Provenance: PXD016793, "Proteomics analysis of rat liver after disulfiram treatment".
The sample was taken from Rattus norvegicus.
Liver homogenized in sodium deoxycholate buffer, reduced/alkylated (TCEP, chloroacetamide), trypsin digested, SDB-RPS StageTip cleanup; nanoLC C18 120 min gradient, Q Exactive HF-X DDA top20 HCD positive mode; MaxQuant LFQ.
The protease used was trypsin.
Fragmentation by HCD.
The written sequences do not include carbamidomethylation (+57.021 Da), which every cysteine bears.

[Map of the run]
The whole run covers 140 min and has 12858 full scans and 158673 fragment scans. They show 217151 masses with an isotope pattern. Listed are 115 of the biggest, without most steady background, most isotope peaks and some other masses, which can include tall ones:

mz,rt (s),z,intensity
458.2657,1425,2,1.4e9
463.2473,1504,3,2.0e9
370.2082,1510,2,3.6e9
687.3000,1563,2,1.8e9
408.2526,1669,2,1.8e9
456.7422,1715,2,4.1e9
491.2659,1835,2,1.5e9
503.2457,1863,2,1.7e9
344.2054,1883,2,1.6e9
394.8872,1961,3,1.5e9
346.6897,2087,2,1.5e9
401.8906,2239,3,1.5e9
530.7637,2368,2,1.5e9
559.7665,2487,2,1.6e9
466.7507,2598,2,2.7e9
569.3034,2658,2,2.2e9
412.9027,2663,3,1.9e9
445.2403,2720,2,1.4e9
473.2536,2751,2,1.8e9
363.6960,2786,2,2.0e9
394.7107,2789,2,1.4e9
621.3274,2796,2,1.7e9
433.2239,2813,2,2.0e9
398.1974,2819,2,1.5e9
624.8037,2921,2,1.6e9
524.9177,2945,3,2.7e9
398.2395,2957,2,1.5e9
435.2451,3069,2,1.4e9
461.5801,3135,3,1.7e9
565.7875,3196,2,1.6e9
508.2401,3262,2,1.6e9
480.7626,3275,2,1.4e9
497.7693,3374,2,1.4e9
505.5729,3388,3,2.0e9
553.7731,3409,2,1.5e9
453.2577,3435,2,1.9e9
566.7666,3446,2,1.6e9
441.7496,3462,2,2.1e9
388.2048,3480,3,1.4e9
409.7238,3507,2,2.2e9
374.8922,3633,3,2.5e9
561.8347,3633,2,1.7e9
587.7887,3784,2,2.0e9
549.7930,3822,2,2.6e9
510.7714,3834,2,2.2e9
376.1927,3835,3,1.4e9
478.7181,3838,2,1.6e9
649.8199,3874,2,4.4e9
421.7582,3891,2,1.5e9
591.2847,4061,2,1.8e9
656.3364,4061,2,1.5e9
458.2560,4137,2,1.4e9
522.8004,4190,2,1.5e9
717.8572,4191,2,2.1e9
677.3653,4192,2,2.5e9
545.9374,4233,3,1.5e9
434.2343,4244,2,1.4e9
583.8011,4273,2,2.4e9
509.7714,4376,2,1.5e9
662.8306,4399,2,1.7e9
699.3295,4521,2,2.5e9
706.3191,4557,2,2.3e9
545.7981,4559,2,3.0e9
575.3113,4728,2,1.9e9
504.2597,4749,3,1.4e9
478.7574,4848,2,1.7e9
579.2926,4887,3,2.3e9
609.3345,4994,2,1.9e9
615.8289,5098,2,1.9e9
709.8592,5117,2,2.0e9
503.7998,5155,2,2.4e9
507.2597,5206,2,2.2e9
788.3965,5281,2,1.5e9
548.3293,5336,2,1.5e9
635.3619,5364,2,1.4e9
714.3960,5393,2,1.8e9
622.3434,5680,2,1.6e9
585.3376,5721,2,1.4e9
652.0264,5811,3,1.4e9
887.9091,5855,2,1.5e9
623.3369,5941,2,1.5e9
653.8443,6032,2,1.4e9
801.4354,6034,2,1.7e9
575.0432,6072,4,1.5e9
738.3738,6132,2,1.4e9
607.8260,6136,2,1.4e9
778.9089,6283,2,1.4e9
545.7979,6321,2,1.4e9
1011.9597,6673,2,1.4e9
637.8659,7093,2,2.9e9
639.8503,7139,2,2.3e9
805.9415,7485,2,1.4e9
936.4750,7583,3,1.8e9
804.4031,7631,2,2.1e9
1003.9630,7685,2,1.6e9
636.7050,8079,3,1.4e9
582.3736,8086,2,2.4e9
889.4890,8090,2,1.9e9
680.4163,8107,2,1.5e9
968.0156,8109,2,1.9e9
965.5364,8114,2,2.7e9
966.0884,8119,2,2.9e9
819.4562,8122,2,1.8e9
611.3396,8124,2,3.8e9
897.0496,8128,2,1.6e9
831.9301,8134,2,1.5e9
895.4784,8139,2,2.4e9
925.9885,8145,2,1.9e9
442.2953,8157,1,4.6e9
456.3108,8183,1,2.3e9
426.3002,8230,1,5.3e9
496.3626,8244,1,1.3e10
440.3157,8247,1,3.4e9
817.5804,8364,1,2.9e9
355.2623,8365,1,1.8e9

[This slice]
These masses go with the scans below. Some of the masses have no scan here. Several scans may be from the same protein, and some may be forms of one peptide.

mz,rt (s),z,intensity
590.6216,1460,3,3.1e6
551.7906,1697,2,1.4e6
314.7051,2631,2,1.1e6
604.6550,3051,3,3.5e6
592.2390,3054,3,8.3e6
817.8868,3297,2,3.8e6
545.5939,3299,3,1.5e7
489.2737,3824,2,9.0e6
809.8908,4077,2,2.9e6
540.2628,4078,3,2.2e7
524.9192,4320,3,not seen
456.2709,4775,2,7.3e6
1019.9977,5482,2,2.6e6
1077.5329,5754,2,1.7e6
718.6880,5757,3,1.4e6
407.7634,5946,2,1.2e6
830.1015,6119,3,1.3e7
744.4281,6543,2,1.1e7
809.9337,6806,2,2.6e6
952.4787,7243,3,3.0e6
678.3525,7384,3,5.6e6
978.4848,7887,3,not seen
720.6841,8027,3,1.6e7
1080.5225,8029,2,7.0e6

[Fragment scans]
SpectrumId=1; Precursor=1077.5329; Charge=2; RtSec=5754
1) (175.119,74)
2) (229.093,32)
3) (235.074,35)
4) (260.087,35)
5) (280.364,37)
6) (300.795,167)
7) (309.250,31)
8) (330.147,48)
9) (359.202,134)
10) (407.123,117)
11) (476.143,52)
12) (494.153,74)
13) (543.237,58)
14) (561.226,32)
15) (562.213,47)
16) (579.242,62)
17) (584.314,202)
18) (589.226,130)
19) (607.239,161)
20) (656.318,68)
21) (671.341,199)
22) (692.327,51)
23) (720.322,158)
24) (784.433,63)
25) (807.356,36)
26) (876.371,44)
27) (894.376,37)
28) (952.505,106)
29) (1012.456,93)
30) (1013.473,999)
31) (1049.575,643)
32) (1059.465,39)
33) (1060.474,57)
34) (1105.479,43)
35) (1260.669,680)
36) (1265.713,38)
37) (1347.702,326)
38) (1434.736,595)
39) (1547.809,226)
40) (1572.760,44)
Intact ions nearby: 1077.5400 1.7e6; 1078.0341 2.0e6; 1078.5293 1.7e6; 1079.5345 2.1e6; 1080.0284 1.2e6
Shortlist:
- M[+15.9949]SGDSLISSPNPPALSPQPSR 99%
Fragment annotation:
175.119: y1
235.074: b2
260.087: internal-SGD
359.202: y3
407.123: b4
476.143: b5-H2O
494.153: b5
543.237: b6-CH4SO
579.242: a6
584.314: y5
589.226: b6-H2O
607.239: b6
671.341: y6
692.327: a7
720.322: b7
784.433: y7
807.356: b8
876.371: b9-H2O
894.376: b9
1049.575: y10
1105.479: b11
1260.669: y12
1347.702: y13
1434.736: y14
1547.809: y15

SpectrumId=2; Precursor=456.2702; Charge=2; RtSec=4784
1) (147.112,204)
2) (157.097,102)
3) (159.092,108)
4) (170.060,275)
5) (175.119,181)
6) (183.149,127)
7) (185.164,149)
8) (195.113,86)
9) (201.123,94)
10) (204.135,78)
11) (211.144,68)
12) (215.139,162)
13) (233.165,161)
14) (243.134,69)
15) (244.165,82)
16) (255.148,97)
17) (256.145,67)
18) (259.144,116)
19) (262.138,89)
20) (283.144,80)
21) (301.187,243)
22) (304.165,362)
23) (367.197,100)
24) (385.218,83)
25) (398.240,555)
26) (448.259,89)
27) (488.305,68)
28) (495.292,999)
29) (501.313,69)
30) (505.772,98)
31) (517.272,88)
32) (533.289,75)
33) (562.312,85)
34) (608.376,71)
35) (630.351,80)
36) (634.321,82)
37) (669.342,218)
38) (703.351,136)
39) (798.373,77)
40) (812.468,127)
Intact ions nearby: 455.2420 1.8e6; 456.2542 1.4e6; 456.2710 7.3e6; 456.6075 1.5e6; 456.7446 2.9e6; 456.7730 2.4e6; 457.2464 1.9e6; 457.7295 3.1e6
Shortlist:
- VGFLPPPGK 99%
Fragment annotation:
147.112: y1
157.097: b2
183.149: internal-LP-CO
195.113: internal-PP
204.135: y2
211.144: internal-LP
301.187: y3
304.165: b3
398.240: y4
495.292: y5
608.376: y6
812.468: y8

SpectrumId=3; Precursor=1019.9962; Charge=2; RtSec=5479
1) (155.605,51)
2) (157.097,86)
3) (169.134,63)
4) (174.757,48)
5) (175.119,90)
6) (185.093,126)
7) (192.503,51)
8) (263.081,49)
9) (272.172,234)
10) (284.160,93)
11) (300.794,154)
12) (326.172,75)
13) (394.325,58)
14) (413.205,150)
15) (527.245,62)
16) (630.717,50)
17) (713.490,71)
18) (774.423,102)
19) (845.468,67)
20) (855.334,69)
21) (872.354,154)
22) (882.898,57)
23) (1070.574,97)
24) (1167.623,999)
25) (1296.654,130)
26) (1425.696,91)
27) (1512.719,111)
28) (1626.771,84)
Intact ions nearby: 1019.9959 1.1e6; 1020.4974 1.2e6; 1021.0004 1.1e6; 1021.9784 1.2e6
Shortlist:
- SPVENSEEPPQANFGAIPR 99%
Fragment annotation:
157.097: a2
175.119: y1
185.093: b2
272.172: y2
284.160: b3
326.172: internal-PVE
413.205: b4
527.245: b5
774.423: y7
845.468: y8
855.334: b8-NH3
872.354: b8
1070.574: y10
1167.623: y11
1296.654: y12
1425.696: y13
1512.719: y14
1626.771: y15

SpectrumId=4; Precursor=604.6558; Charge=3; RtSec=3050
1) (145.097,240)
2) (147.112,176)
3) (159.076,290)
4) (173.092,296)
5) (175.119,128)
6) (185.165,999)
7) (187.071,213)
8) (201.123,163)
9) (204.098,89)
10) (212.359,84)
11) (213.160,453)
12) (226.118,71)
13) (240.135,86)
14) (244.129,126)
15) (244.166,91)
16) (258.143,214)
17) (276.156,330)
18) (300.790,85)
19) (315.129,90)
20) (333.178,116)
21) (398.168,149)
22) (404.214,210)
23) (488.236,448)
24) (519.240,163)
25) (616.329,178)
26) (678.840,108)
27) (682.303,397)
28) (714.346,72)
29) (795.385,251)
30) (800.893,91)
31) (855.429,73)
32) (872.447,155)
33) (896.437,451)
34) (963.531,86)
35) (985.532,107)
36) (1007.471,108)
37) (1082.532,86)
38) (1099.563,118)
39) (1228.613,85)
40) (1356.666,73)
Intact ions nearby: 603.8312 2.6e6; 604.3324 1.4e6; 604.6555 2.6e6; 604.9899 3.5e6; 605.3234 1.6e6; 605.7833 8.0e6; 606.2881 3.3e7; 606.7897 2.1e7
Shortlist:
- IVTAAGAENIQQKPDEK 99%
Fragment annotation:
145.097: internal-TA-CO
147.112: y1
173.092: internal-TA
185.165: a2
201.123: internal-VT
213.160: b2
226.118: internal-TAA-H2O
244.129: internal-TAA
258.143: y2-H2O
276.156: y2
315.129: internal-AEN
488.236: y4
616.329: y5
678.840: y12²⁺
855.429: y7-NH3
872.447: y7
985.532: y8
1082.532: y9-NH3
1099.563: y9
1228.613: y10
1356.666: y12

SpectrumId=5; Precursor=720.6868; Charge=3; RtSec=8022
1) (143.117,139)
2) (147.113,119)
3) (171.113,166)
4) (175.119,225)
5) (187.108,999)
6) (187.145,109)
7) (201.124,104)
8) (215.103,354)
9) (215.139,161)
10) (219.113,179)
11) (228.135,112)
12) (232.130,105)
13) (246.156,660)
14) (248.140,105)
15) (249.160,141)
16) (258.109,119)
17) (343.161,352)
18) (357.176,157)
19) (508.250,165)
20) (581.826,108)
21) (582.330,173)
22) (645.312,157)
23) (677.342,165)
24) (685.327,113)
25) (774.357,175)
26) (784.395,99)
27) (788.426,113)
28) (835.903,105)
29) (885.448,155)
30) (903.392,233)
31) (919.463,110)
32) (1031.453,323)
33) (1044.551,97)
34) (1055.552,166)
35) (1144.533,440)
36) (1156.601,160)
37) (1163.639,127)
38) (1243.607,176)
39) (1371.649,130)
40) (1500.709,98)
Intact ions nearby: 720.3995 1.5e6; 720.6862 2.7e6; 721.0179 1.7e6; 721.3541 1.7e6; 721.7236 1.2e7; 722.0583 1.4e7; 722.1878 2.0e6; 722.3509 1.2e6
Shortlist:
- DVQFAVEQVLQEEHFDAR 99%
Fragment annotation:
175.119: y1
187.108: a2
215.103: b2
219.113: internal-FA
228.135: internal-VQ
246.156: y2
258.109: internal-EQ
343.161: b3
357.176: internal-VEQ
508.250: y4
645.312: y5
774.357: y6
835.903: y14²⁺
903.392: y7
1031.453: y8
1144.533: y9
1243.607: y10
1371.649: y11
1500.709: y12
Probable second peptide in the scan: VALTGLTVAEYFR, charge 2, m/z 720.40; its peaks: b2 171.113, y5 685.327, y6 784.395, y7 885.448, y9 1055.552, y10 1156.601

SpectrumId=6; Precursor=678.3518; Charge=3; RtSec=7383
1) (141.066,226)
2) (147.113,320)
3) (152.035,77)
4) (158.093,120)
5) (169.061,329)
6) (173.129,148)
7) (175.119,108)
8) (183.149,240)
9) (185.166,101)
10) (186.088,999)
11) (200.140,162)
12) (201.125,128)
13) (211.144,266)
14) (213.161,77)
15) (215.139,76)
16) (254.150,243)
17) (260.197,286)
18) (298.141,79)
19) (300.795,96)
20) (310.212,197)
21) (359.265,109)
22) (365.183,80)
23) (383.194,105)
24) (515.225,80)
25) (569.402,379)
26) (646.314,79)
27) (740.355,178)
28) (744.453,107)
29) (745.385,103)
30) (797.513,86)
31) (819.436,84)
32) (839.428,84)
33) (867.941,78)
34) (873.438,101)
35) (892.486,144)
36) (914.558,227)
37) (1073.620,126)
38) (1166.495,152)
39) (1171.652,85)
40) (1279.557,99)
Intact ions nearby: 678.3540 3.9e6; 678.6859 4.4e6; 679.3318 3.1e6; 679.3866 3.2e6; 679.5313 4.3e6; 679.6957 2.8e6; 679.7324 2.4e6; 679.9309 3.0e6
Shortlist:
- ANITFEHM[+15.9949]FEEVPIVIK 99%
Fragment annotation:
147.113: y1
158.093: a2
169.061: b2-NH3
183.149: internal-PI-CO
185.166: internal-IV-CO
186.088: b2
211.144: internal-PI
213.161: internal-IV
215.139: internal-IT
260.197: y2
310.212: internal-VPI
359.265: y3
383.194: b4-NH3
515.225: internal-TFEH
569.402: y5
797.513: y7
867.941: y14²⁺
1073.620: y9

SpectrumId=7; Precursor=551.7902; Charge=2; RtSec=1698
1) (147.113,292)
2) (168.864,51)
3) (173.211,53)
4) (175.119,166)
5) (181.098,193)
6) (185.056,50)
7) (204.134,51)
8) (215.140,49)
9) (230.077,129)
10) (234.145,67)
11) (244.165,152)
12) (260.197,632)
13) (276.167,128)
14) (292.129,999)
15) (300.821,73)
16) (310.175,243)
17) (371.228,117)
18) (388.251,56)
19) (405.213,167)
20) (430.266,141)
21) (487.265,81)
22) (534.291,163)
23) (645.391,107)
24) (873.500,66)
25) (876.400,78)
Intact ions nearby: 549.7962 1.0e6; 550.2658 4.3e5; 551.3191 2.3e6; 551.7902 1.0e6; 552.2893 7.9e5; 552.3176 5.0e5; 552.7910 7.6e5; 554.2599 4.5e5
Shortlist:
- NDDLSKPVSK 99%
Fragment annotation:
147.113: y1
230.077: b2
234.145: y2
371.228: y7-NH3²⁺
430.266: y4
645.391: y6
873.500: y8

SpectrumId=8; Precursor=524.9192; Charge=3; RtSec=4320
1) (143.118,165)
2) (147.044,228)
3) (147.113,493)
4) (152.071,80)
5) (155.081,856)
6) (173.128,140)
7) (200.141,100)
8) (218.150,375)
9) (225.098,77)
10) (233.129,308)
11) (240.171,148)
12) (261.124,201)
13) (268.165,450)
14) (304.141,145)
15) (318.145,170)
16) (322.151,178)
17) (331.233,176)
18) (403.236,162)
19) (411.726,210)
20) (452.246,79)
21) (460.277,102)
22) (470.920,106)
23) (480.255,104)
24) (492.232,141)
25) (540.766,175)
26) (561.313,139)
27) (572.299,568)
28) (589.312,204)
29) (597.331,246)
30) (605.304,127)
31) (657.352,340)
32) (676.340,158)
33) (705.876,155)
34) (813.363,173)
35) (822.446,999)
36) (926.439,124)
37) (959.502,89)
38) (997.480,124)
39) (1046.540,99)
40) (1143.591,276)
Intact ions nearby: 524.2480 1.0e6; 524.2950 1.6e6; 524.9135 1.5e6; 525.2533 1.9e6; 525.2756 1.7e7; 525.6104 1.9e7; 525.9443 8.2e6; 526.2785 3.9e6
Shortlist: no confident match

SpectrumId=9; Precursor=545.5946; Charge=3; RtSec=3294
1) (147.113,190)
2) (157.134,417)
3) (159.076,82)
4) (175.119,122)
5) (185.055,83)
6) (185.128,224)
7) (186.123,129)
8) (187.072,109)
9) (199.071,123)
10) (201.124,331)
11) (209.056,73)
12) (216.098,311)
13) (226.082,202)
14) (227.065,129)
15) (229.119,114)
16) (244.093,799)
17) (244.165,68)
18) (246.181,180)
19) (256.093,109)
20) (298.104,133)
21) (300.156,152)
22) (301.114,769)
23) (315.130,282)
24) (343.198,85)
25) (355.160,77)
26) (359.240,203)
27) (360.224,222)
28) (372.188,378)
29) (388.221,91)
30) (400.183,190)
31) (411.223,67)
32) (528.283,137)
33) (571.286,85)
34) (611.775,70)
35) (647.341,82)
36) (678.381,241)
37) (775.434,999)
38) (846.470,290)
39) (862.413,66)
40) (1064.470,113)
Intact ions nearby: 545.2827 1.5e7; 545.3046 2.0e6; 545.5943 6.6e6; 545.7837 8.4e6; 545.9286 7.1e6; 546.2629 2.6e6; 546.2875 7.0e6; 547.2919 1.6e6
Shortlist:
- ALDISASDDEM[+15.9949]ARPK 99%
Fragment annotation:
147.113: y1
157.134: a2
185.128: b2
244.165: y2
300.156: b3
611.775: y11²⁺
862.413: y7
1064.470: y9

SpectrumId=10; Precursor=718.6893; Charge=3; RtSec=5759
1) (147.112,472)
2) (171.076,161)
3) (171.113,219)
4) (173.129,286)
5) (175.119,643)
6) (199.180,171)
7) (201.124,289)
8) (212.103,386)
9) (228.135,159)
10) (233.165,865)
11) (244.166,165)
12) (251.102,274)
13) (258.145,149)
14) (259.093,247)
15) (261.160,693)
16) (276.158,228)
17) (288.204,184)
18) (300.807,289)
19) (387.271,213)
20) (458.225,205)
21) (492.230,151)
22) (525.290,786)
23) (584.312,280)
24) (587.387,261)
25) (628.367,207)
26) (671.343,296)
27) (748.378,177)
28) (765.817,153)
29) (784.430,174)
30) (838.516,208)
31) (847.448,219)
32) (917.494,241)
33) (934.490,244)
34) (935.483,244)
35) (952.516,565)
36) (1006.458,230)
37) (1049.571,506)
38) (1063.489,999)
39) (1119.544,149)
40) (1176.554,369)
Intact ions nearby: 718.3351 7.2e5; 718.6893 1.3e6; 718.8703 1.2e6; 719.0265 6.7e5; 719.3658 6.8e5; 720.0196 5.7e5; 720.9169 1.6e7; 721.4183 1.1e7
Same neutral mass as scan 1, in a different charge state and at about the same time. Recurring here: that scan's y1, y5, y6, y7 and y10.
Shortlist:
- M[+15.9949]SGDSLISSPNPPALSPQPSR 90%
Fragment annotation:
171.076: b2-CH4SO
175.119: y1
525.290: y10²⁺
584.312: y5
671.343: y6
784.430: y7
935.483: y9-NH3
952.516: y9
1049.571: y10

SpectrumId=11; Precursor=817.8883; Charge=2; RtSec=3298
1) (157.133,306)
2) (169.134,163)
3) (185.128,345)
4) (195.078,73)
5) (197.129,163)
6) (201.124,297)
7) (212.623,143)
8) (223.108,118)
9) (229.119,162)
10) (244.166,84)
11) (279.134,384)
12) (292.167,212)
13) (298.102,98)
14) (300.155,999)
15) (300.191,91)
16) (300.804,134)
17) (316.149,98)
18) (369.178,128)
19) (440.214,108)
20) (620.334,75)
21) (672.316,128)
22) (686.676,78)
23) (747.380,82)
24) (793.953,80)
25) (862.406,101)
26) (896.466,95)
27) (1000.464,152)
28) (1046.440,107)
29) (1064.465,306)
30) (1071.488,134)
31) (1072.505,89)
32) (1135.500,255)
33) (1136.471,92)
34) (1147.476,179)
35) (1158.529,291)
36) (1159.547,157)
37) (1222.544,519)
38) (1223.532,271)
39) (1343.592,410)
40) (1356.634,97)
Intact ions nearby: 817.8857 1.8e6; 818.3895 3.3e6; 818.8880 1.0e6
Same neutral mass as scan 9, in a different charge state and at about the same time. The peaks in common include that scan's b2, b3, y2, y7 and y9.
Shortlist:
- ALDISASDDEM[+15.9949]ARPK 99%
Fragment annotation:
157.133: a2
185.128: b2
244.166: y2
300.155: b3
316.149: internal-DIS
747.380: y6
862.406: y7
1000.464: y9-CH4SO
1064.465: y9
1135.500: y10
1158.529: y11-CH4SO
1222.544: y11

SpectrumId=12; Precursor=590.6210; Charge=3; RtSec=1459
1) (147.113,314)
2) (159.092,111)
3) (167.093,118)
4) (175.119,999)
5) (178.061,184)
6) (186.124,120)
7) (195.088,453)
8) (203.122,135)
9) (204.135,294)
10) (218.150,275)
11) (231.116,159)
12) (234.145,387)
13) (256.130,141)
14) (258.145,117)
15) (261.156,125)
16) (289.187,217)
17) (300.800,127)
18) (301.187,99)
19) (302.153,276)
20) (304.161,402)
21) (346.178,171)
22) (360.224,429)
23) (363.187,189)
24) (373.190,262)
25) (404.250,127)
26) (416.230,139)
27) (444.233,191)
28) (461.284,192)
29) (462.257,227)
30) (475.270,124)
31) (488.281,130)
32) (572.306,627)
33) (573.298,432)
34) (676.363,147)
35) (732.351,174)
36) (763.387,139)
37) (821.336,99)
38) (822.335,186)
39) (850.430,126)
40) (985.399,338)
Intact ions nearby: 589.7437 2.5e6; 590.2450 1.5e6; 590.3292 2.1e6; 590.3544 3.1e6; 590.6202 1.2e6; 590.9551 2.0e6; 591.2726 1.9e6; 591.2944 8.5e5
Shortlist:
- KEGTGSTATSSSSTGGAVGK 90%
Fragment annotation:
147.113: y1
186.124: y2-H2O
204.135: y2
258.145: b2
373.190: y9-H2O²⁺
488.281: y6
572.306: y7-NH3
676.363: y8
732.351: b8
763.387: y9
850.430: y10

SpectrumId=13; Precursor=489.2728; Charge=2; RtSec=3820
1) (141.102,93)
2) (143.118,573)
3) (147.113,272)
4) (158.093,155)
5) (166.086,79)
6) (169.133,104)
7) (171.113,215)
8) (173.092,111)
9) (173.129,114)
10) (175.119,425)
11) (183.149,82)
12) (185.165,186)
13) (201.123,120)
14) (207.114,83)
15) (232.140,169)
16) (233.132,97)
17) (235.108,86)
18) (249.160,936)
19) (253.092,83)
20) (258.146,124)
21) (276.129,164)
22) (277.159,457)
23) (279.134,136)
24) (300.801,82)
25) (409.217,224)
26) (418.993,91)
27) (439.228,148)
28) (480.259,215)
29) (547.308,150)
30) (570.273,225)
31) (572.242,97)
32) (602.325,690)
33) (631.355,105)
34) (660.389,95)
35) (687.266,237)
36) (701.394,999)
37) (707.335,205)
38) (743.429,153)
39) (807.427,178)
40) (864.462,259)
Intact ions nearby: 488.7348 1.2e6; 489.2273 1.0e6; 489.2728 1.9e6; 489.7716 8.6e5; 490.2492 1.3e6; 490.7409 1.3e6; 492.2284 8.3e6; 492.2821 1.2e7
Shortlist:
- LYVIQEGR 95%
Fragment annotation:
158.093: y1-NH3
175.119: y1
232.140: y2
249.160: a2
277.159: b2
602.325: y5
701.394: y6
864.462: y7

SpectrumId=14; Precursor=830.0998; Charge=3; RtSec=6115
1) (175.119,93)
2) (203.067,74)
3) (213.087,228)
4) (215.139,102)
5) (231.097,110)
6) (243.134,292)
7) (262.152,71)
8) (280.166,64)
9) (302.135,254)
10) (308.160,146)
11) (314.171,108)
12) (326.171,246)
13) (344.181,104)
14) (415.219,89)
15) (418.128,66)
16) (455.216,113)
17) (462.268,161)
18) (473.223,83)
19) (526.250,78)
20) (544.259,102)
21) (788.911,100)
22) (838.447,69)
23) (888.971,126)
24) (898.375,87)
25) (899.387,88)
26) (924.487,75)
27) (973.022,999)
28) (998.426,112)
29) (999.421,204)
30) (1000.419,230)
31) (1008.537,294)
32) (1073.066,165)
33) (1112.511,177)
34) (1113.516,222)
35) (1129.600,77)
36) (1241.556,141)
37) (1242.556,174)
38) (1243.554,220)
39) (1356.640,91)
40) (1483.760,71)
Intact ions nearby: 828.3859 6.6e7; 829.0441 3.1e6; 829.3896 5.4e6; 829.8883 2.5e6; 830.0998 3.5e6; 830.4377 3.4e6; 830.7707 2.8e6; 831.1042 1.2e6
Shortlist:
- ETLEAPATVVTTGSSLTRPDISSR 90%
Fragment annotation:
175.119: y1
213.087: b2-H2O
215.139: internal-TL
231.097: b2
243.134: internal-LE
262.152: y2
314.171: internal-LEA
326.171: b3-H2O
344.181: b3
415.219: internal-TLEA
455.216: b4-H2O
462.268: y4
473.223: b4
526.250: b5-H2O
544.259: b5
788.911: y15²⁺
838.447: y16²⁺
888.971: y17²⁺
924.487: y18²⁺
973.022: y19²⁺
1008.537: y20²⁺
1073.066: y21²⁺
1129.600: y22²⁺

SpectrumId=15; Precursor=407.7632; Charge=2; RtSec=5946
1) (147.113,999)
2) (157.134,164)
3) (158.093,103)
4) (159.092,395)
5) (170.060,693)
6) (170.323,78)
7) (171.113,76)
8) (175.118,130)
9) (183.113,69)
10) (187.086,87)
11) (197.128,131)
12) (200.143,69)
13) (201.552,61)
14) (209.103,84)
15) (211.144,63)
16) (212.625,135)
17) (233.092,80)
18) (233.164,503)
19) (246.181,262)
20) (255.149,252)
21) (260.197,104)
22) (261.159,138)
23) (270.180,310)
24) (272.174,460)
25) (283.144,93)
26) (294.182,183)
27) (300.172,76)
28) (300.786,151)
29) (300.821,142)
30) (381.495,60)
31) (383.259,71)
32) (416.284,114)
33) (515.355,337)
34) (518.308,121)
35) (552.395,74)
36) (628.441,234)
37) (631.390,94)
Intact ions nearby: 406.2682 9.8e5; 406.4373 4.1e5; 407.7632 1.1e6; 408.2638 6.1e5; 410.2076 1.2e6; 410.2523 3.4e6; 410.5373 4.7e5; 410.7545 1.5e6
Shortlist:
- WIVGIVK 98%
Fragment annotation:
147.113: y1
159.092: imm W
246.181: y2
270.180: internal-IVG
272.174: a2
300.172: b2
416.284: y4
515.355: y5
628.441: y6

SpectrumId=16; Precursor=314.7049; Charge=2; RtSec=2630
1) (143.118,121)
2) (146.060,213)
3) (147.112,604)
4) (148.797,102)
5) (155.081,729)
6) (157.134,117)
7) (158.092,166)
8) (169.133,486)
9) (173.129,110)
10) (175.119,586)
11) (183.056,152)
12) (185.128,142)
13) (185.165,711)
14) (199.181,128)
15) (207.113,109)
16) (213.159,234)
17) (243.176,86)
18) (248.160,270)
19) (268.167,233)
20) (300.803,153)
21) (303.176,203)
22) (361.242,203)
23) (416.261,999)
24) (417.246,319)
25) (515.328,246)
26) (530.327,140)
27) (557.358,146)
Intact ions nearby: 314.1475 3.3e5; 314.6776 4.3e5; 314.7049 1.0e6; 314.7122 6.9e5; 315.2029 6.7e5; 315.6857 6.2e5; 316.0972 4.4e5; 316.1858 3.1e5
Shortlist: no peptide assigned

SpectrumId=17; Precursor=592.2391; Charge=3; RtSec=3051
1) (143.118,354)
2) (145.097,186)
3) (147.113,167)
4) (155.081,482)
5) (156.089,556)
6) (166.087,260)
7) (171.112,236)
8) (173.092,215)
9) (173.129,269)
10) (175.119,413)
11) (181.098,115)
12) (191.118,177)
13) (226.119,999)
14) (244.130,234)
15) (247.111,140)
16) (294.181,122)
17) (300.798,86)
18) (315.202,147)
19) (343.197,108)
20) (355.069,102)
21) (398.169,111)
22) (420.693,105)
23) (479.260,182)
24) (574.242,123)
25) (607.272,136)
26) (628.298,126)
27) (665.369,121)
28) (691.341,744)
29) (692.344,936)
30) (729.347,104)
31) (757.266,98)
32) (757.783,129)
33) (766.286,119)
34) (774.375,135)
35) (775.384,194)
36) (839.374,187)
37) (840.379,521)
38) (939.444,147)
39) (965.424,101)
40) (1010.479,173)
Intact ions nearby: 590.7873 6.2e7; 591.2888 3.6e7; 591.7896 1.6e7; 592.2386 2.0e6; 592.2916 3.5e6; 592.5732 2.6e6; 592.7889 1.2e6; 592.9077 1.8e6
Shortlist: unassigned

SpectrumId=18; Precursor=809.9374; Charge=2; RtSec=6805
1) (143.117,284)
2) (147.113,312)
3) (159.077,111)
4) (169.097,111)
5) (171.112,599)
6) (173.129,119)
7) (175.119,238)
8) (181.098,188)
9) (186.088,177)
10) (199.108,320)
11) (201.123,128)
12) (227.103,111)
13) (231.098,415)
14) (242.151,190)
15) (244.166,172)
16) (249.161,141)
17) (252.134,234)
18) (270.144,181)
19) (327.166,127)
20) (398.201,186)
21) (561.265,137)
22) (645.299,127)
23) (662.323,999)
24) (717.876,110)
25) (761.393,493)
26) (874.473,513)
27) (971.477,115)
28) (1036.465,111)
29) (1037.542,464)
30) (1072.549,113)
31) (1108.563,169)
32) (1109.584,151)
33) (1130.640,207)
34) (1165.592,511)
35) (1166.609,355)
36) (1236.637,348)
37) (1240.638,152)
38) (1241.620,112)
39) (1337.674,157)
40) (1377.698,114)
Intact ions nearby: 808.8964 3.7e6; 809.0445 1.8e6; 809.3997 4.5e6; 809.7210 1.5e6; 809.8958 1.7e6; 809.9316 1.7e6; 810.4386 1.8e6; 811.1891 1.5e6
Shortlist:
- LAPTAGAYLVPENFR 99%
Fragment annotation:
169.097: internal-AP
171.112: internal-PT-CO
175.119: y1
181.098: internal-PT-H2O
199.108: internal-PT
227.103: internal-PE
252.134: internal-APT-H2O
270.144: internal-APT
327.166: internal-PTAG
398.201: internal-PTAGA
561.265: internal-PTAGAY
645.299: y5-NH3
662.323: y5
717.876: y13²⁺
761.393: y6
874.473: y7
1037.542: y8
1108.563: y9
1165.592: y10
1236.637: y11
1337.674: y12

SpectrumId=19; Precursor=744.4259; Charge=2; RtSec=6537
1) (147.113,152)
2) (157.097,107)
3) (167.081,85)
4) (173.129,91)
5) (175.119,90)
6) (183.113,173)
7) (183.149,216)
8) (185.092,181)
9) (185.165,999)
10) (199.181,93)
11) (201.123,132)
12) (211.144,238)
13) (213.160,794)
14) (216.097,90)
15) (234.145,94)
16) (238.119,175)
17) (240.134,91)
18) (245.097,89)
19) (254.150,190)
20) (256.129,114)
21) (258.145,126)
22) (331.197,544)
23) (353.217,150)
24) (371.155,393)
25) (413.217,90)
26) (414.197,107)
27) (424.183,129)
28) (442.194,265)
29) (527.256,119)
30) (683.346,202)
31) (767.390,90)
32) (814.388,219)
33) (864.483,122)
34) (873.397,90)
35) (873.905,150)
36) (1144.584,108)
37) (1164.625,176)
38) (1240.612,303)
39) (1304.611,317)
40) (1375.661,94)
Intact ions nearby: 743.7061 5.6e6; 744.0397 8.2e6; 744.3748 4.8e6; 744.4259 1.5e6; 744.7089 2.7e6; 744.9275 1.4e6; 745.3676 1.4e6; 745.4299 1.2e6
Shortlist:
- LPINSVYTGIVPSK 90%
Fragment annotation:
147.113: y1
183.149: a2
211.144: b2
234.145: y2
331.197: y3
864.483: y8
1164.625: y11

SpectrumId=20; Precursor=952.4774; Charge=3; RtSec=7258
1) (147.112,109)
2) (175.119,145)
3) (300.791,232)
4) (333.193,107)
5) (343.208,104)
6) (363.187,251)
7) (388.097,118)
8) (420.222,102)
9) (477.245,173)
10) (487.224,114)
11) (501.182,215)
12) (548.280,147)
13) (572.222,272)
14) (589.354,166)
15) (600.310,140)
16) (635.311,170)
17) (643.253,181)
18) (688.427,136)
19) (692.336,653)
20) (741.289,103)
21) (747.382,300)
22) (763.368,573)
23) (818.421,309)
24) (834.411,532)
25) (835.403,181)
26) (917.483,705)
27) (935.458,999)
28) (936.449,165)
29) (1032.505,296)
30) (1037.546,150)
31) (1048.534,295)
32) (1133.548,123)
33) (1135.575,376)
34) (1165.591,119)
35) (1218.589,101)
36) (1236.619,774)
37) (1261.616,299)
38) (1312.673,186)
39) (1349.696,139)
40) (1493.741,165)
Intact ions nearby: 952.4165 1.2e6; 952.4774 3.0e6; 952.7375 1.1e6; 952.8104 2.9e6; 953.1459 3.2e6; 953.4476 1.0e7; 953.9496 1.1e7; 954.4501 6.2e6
Shortlist:
- SRQDLFAVDTQTGSITSLTAAGSAGSWK 99%
Fragment annotation:
147.112: y1
333.193: y2
420.222: y3
477.245: y4
487.224: b4
548.280: y5
600.310: b5
635.311: y6
692.336: y7
747.382: b6
763.368: y8
818.421: b7
834.411: y9
917.483: b8
935.458: y10
1032.505: b9
1048.534: y11
1133.548: b10
1135.575: y12
1218.589: b25²⁺
1236.619: y13
1261.616: b11
1349.696: y14
1493.741: y16

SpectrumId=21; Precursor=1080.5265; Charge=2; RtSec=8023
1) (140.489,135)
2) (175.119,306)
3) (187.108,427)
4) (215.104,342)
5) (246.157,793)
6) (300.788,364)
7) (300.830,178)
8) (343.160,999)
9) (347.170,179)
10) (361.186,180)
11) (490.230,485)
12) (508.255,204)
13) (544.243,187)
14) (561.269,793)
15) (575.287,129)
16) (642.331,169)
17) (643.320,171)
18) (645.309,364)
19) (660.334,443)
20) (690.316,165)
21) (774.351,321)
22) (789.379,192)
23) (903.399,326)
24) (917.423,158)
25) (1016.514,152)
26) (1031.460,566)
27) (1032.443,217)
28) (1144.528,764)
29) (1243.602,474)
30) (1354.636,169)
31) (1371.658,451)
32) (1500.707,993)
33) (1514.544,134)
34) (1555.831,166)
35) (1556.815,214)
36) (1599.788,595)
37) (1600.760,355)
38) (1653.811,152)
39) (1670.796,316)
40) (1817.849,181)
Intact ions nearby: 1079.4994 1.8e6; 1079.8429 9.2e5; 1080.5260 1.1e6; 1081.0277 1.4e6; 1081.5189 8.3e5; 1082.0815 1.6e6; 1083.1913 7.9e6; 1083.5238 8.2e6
Same neutral mass as scan 5, at another charge and at about the same time. Recurring here: scan 5's y5, y6, y7, y8, y9, y10, y11 and y12.
Shortlist:
- DVQFAVEQVLQEEHFDAR 99%
Fragment annotation:
175.119: y1
187.108: a2
215.104: b2
246.157: y2
343.160: b3
347.170: internal-QFA
361.186: y3
490.230: b4
508.255: y4
544.243: b5-NH3
561.269: b5
642.331: b6-H2O
643.320: b6-NH3
645.309: y5
660.334: b6
774.351: y6
789.379: b7
903.399: y7
917.423: b8
1016.514: b9
1031.460: y8
1144.528: y9
1243.602: y10
1354.636: y11-NH3
1371.658: y11
1500.707: y12
1599.788: y13
1653.811: y14-NH3
1670.796: y14
1817.849: y15

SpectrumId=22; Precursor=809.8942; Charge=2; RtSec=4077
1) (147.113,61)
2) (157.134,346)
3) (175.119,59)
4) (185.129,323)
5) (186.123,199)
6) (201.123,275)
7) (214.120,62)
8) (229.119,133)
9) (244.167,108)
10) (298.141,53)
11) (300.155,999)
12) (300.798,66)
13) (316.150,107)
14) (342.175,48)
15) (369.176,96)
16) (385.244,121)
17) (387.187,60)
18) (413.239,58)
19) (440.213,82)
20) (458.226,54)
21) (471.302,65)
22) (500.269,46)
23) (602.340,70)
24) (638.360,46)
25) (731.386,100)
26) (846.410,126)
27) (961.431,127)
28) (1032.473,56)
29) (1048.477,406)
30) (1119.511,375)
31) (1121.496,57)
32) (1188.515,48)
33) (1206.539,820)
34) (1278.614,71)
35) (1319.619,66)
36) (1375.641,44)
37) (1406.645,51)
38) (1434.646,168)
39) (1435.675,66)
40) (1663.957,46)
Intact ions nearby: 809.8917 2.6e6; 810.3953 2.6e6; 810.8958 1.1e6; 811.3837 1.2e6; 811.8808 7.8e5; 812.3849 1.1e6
Compared with scan 9, this peptide measures about 15.99 Da lighter. Recurring here: that scan's b2, b3, y1 and y2. Moved by the same mass: scan 9's y7 to 846.410, y9 to 1048.477.
Shortlist:
- ALDISASDDEMARPK 99%
Fragment annotation:
147.113: y1
157.134: a2
185.129: b2
201.123: internal-IS
229.119: internal-LD
244.167: y2
298.141: internal-DIS-H2O
300.155: b3
316.150: internal-DIS
385.244: a4
387.187: internal-DISA
413.239: b4
471.302: y4
500.269: b5
602.340: y5
731.386: y6
846.410: y7
961.431: y8
1048.477: y9
1119.511: y10
1188.515: y11-H2O
1206.539: y11
1319.619: y12
1375.641: b13
1434.646: y13

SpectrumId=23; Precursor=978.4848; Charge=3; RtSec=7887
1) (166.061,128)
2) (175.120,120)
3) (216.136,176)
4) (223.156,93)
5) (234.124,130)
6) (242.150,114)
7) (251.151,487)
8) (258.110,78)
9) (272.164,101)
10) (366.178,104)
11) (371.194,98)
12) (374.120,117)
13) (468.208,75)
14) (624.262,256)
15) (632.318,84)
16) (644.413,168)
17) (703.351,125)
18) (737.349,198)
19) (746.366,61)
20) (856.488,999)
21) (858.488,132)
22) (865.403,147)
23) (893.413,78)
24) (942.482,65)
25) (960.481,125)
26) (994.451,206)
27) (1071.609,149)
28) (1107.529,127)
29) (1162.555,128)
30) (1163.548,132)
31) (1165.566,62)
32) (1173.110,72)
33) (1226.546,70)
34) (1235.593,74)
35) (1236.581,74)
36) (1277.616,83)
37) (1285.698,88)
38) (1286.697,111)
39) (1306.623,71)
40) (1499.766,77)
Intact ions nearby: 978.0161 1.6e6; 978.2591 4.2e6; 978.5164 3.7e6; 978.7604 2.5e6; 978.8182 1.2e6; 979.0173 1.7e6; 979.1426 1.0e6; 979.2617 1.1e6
Shortlist:
- SALYYVDLSGGKCELLSDGSLAICSPR with an M+2 precursor 60%
Fragment annotation:
175.120: y1
272.164: b3
632.318: y5
703.351: y6
942.482: y9-H2O
960.481: y9
1162.555: y11
1499.766: y14-H2O

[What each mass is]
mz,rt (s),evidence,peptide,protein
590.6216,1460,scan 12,KEGTGSTATSSSSTGGAVGK,Eif3h
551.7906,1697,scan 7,NDDLSKPVSK,Pds5a
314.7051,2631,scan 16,not assigned,-
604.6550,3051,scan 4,IVTAAGAENIQQKPDEK,Pds5a
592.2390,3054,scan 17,not assigned,-
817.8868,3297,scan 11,ALDISASDDEM[+15.9949]ARPK,Apeh
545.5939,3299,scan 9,ALDISASDDEM[+15.9949]ARPK,Apeh
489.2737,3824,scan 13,LYVIQEGR,Dio1
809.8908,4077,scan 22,ALDISASDDEMARPK,Apeh
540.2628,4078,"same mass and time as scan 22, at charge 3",ALDISASDDEMARPK,Apeh
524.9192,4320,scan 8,not assigned,-
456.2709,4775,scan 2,VGFLPPPGK,Apeh
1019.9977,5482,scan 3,SPVENSEEPPQANFGAIPR,Mavs
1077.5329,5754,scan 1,M[+15.9949]SGDSLISSPNPPALSPQPSR,Mavs
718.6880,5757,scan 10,M[+15.9949]SGDSLISSPNPPALSPQPSR,Mavs
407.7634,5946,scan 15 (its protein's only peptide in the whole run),WIVGIVK,Map3k20 (rests on one peptide)
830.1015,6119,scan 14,ETLEAPATVVTTGSSLTRPDISSR,Mavs
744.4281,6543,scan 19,LPINSVYTGIVPSK,Mavs
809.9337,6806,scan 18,LAPTAGAYLVPENFR,Zfp598
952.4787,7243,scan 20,SRQDLFAVDTQTGSITSLTAAGSAGSWK,Apeh
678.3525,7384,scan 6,ANITFEHM[+15.9949]FEEVPIVIK,Eif3h
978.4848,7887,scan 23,SALYYVDLSGGKCELLSDGSLAICSPR with an M+2 precursor (uncertain),"Apeh, if the peptide is right"
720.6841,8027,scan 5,DVQFAVEQVLQEEHFDAR,Apeh
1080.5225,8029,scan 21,DVQFAVEQVLQEEHFDAR,Apeh

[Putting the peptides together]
- Scans 1, 3, 10, 14 and 19: 4 peptides of Mitochondrial antiviral-signaling protein (Mavs, Q66HG9). These scans cover residues 152-191, 329-342 and 366-389 of its 507 residues.
- Scans 2, 5, 9, 11, 20, 21 and 22: 4 peptides of Acylamino-acid-releasing enzyme (Apeh, P13676). These scans cover residues 181-195, 384-411, 435-443 and 562-579 of its 732 residues. Scan 23 may belong here too.
- Scans 4 and 7: 2 peptides of Sister chromatid cohesion protein PDS5 homolog A (Pds5a, A4L9P7). These scans cover residues 1239-1255 and 1284-1293 of its 1333 residues.
- Scans 6 and 12: 2 peptides of Eukaryotic translation initiation factor 3 subunit H (Eif3h, Q6P9U8). These scans cover residues 5-24 and 190-206 of its 352 residues.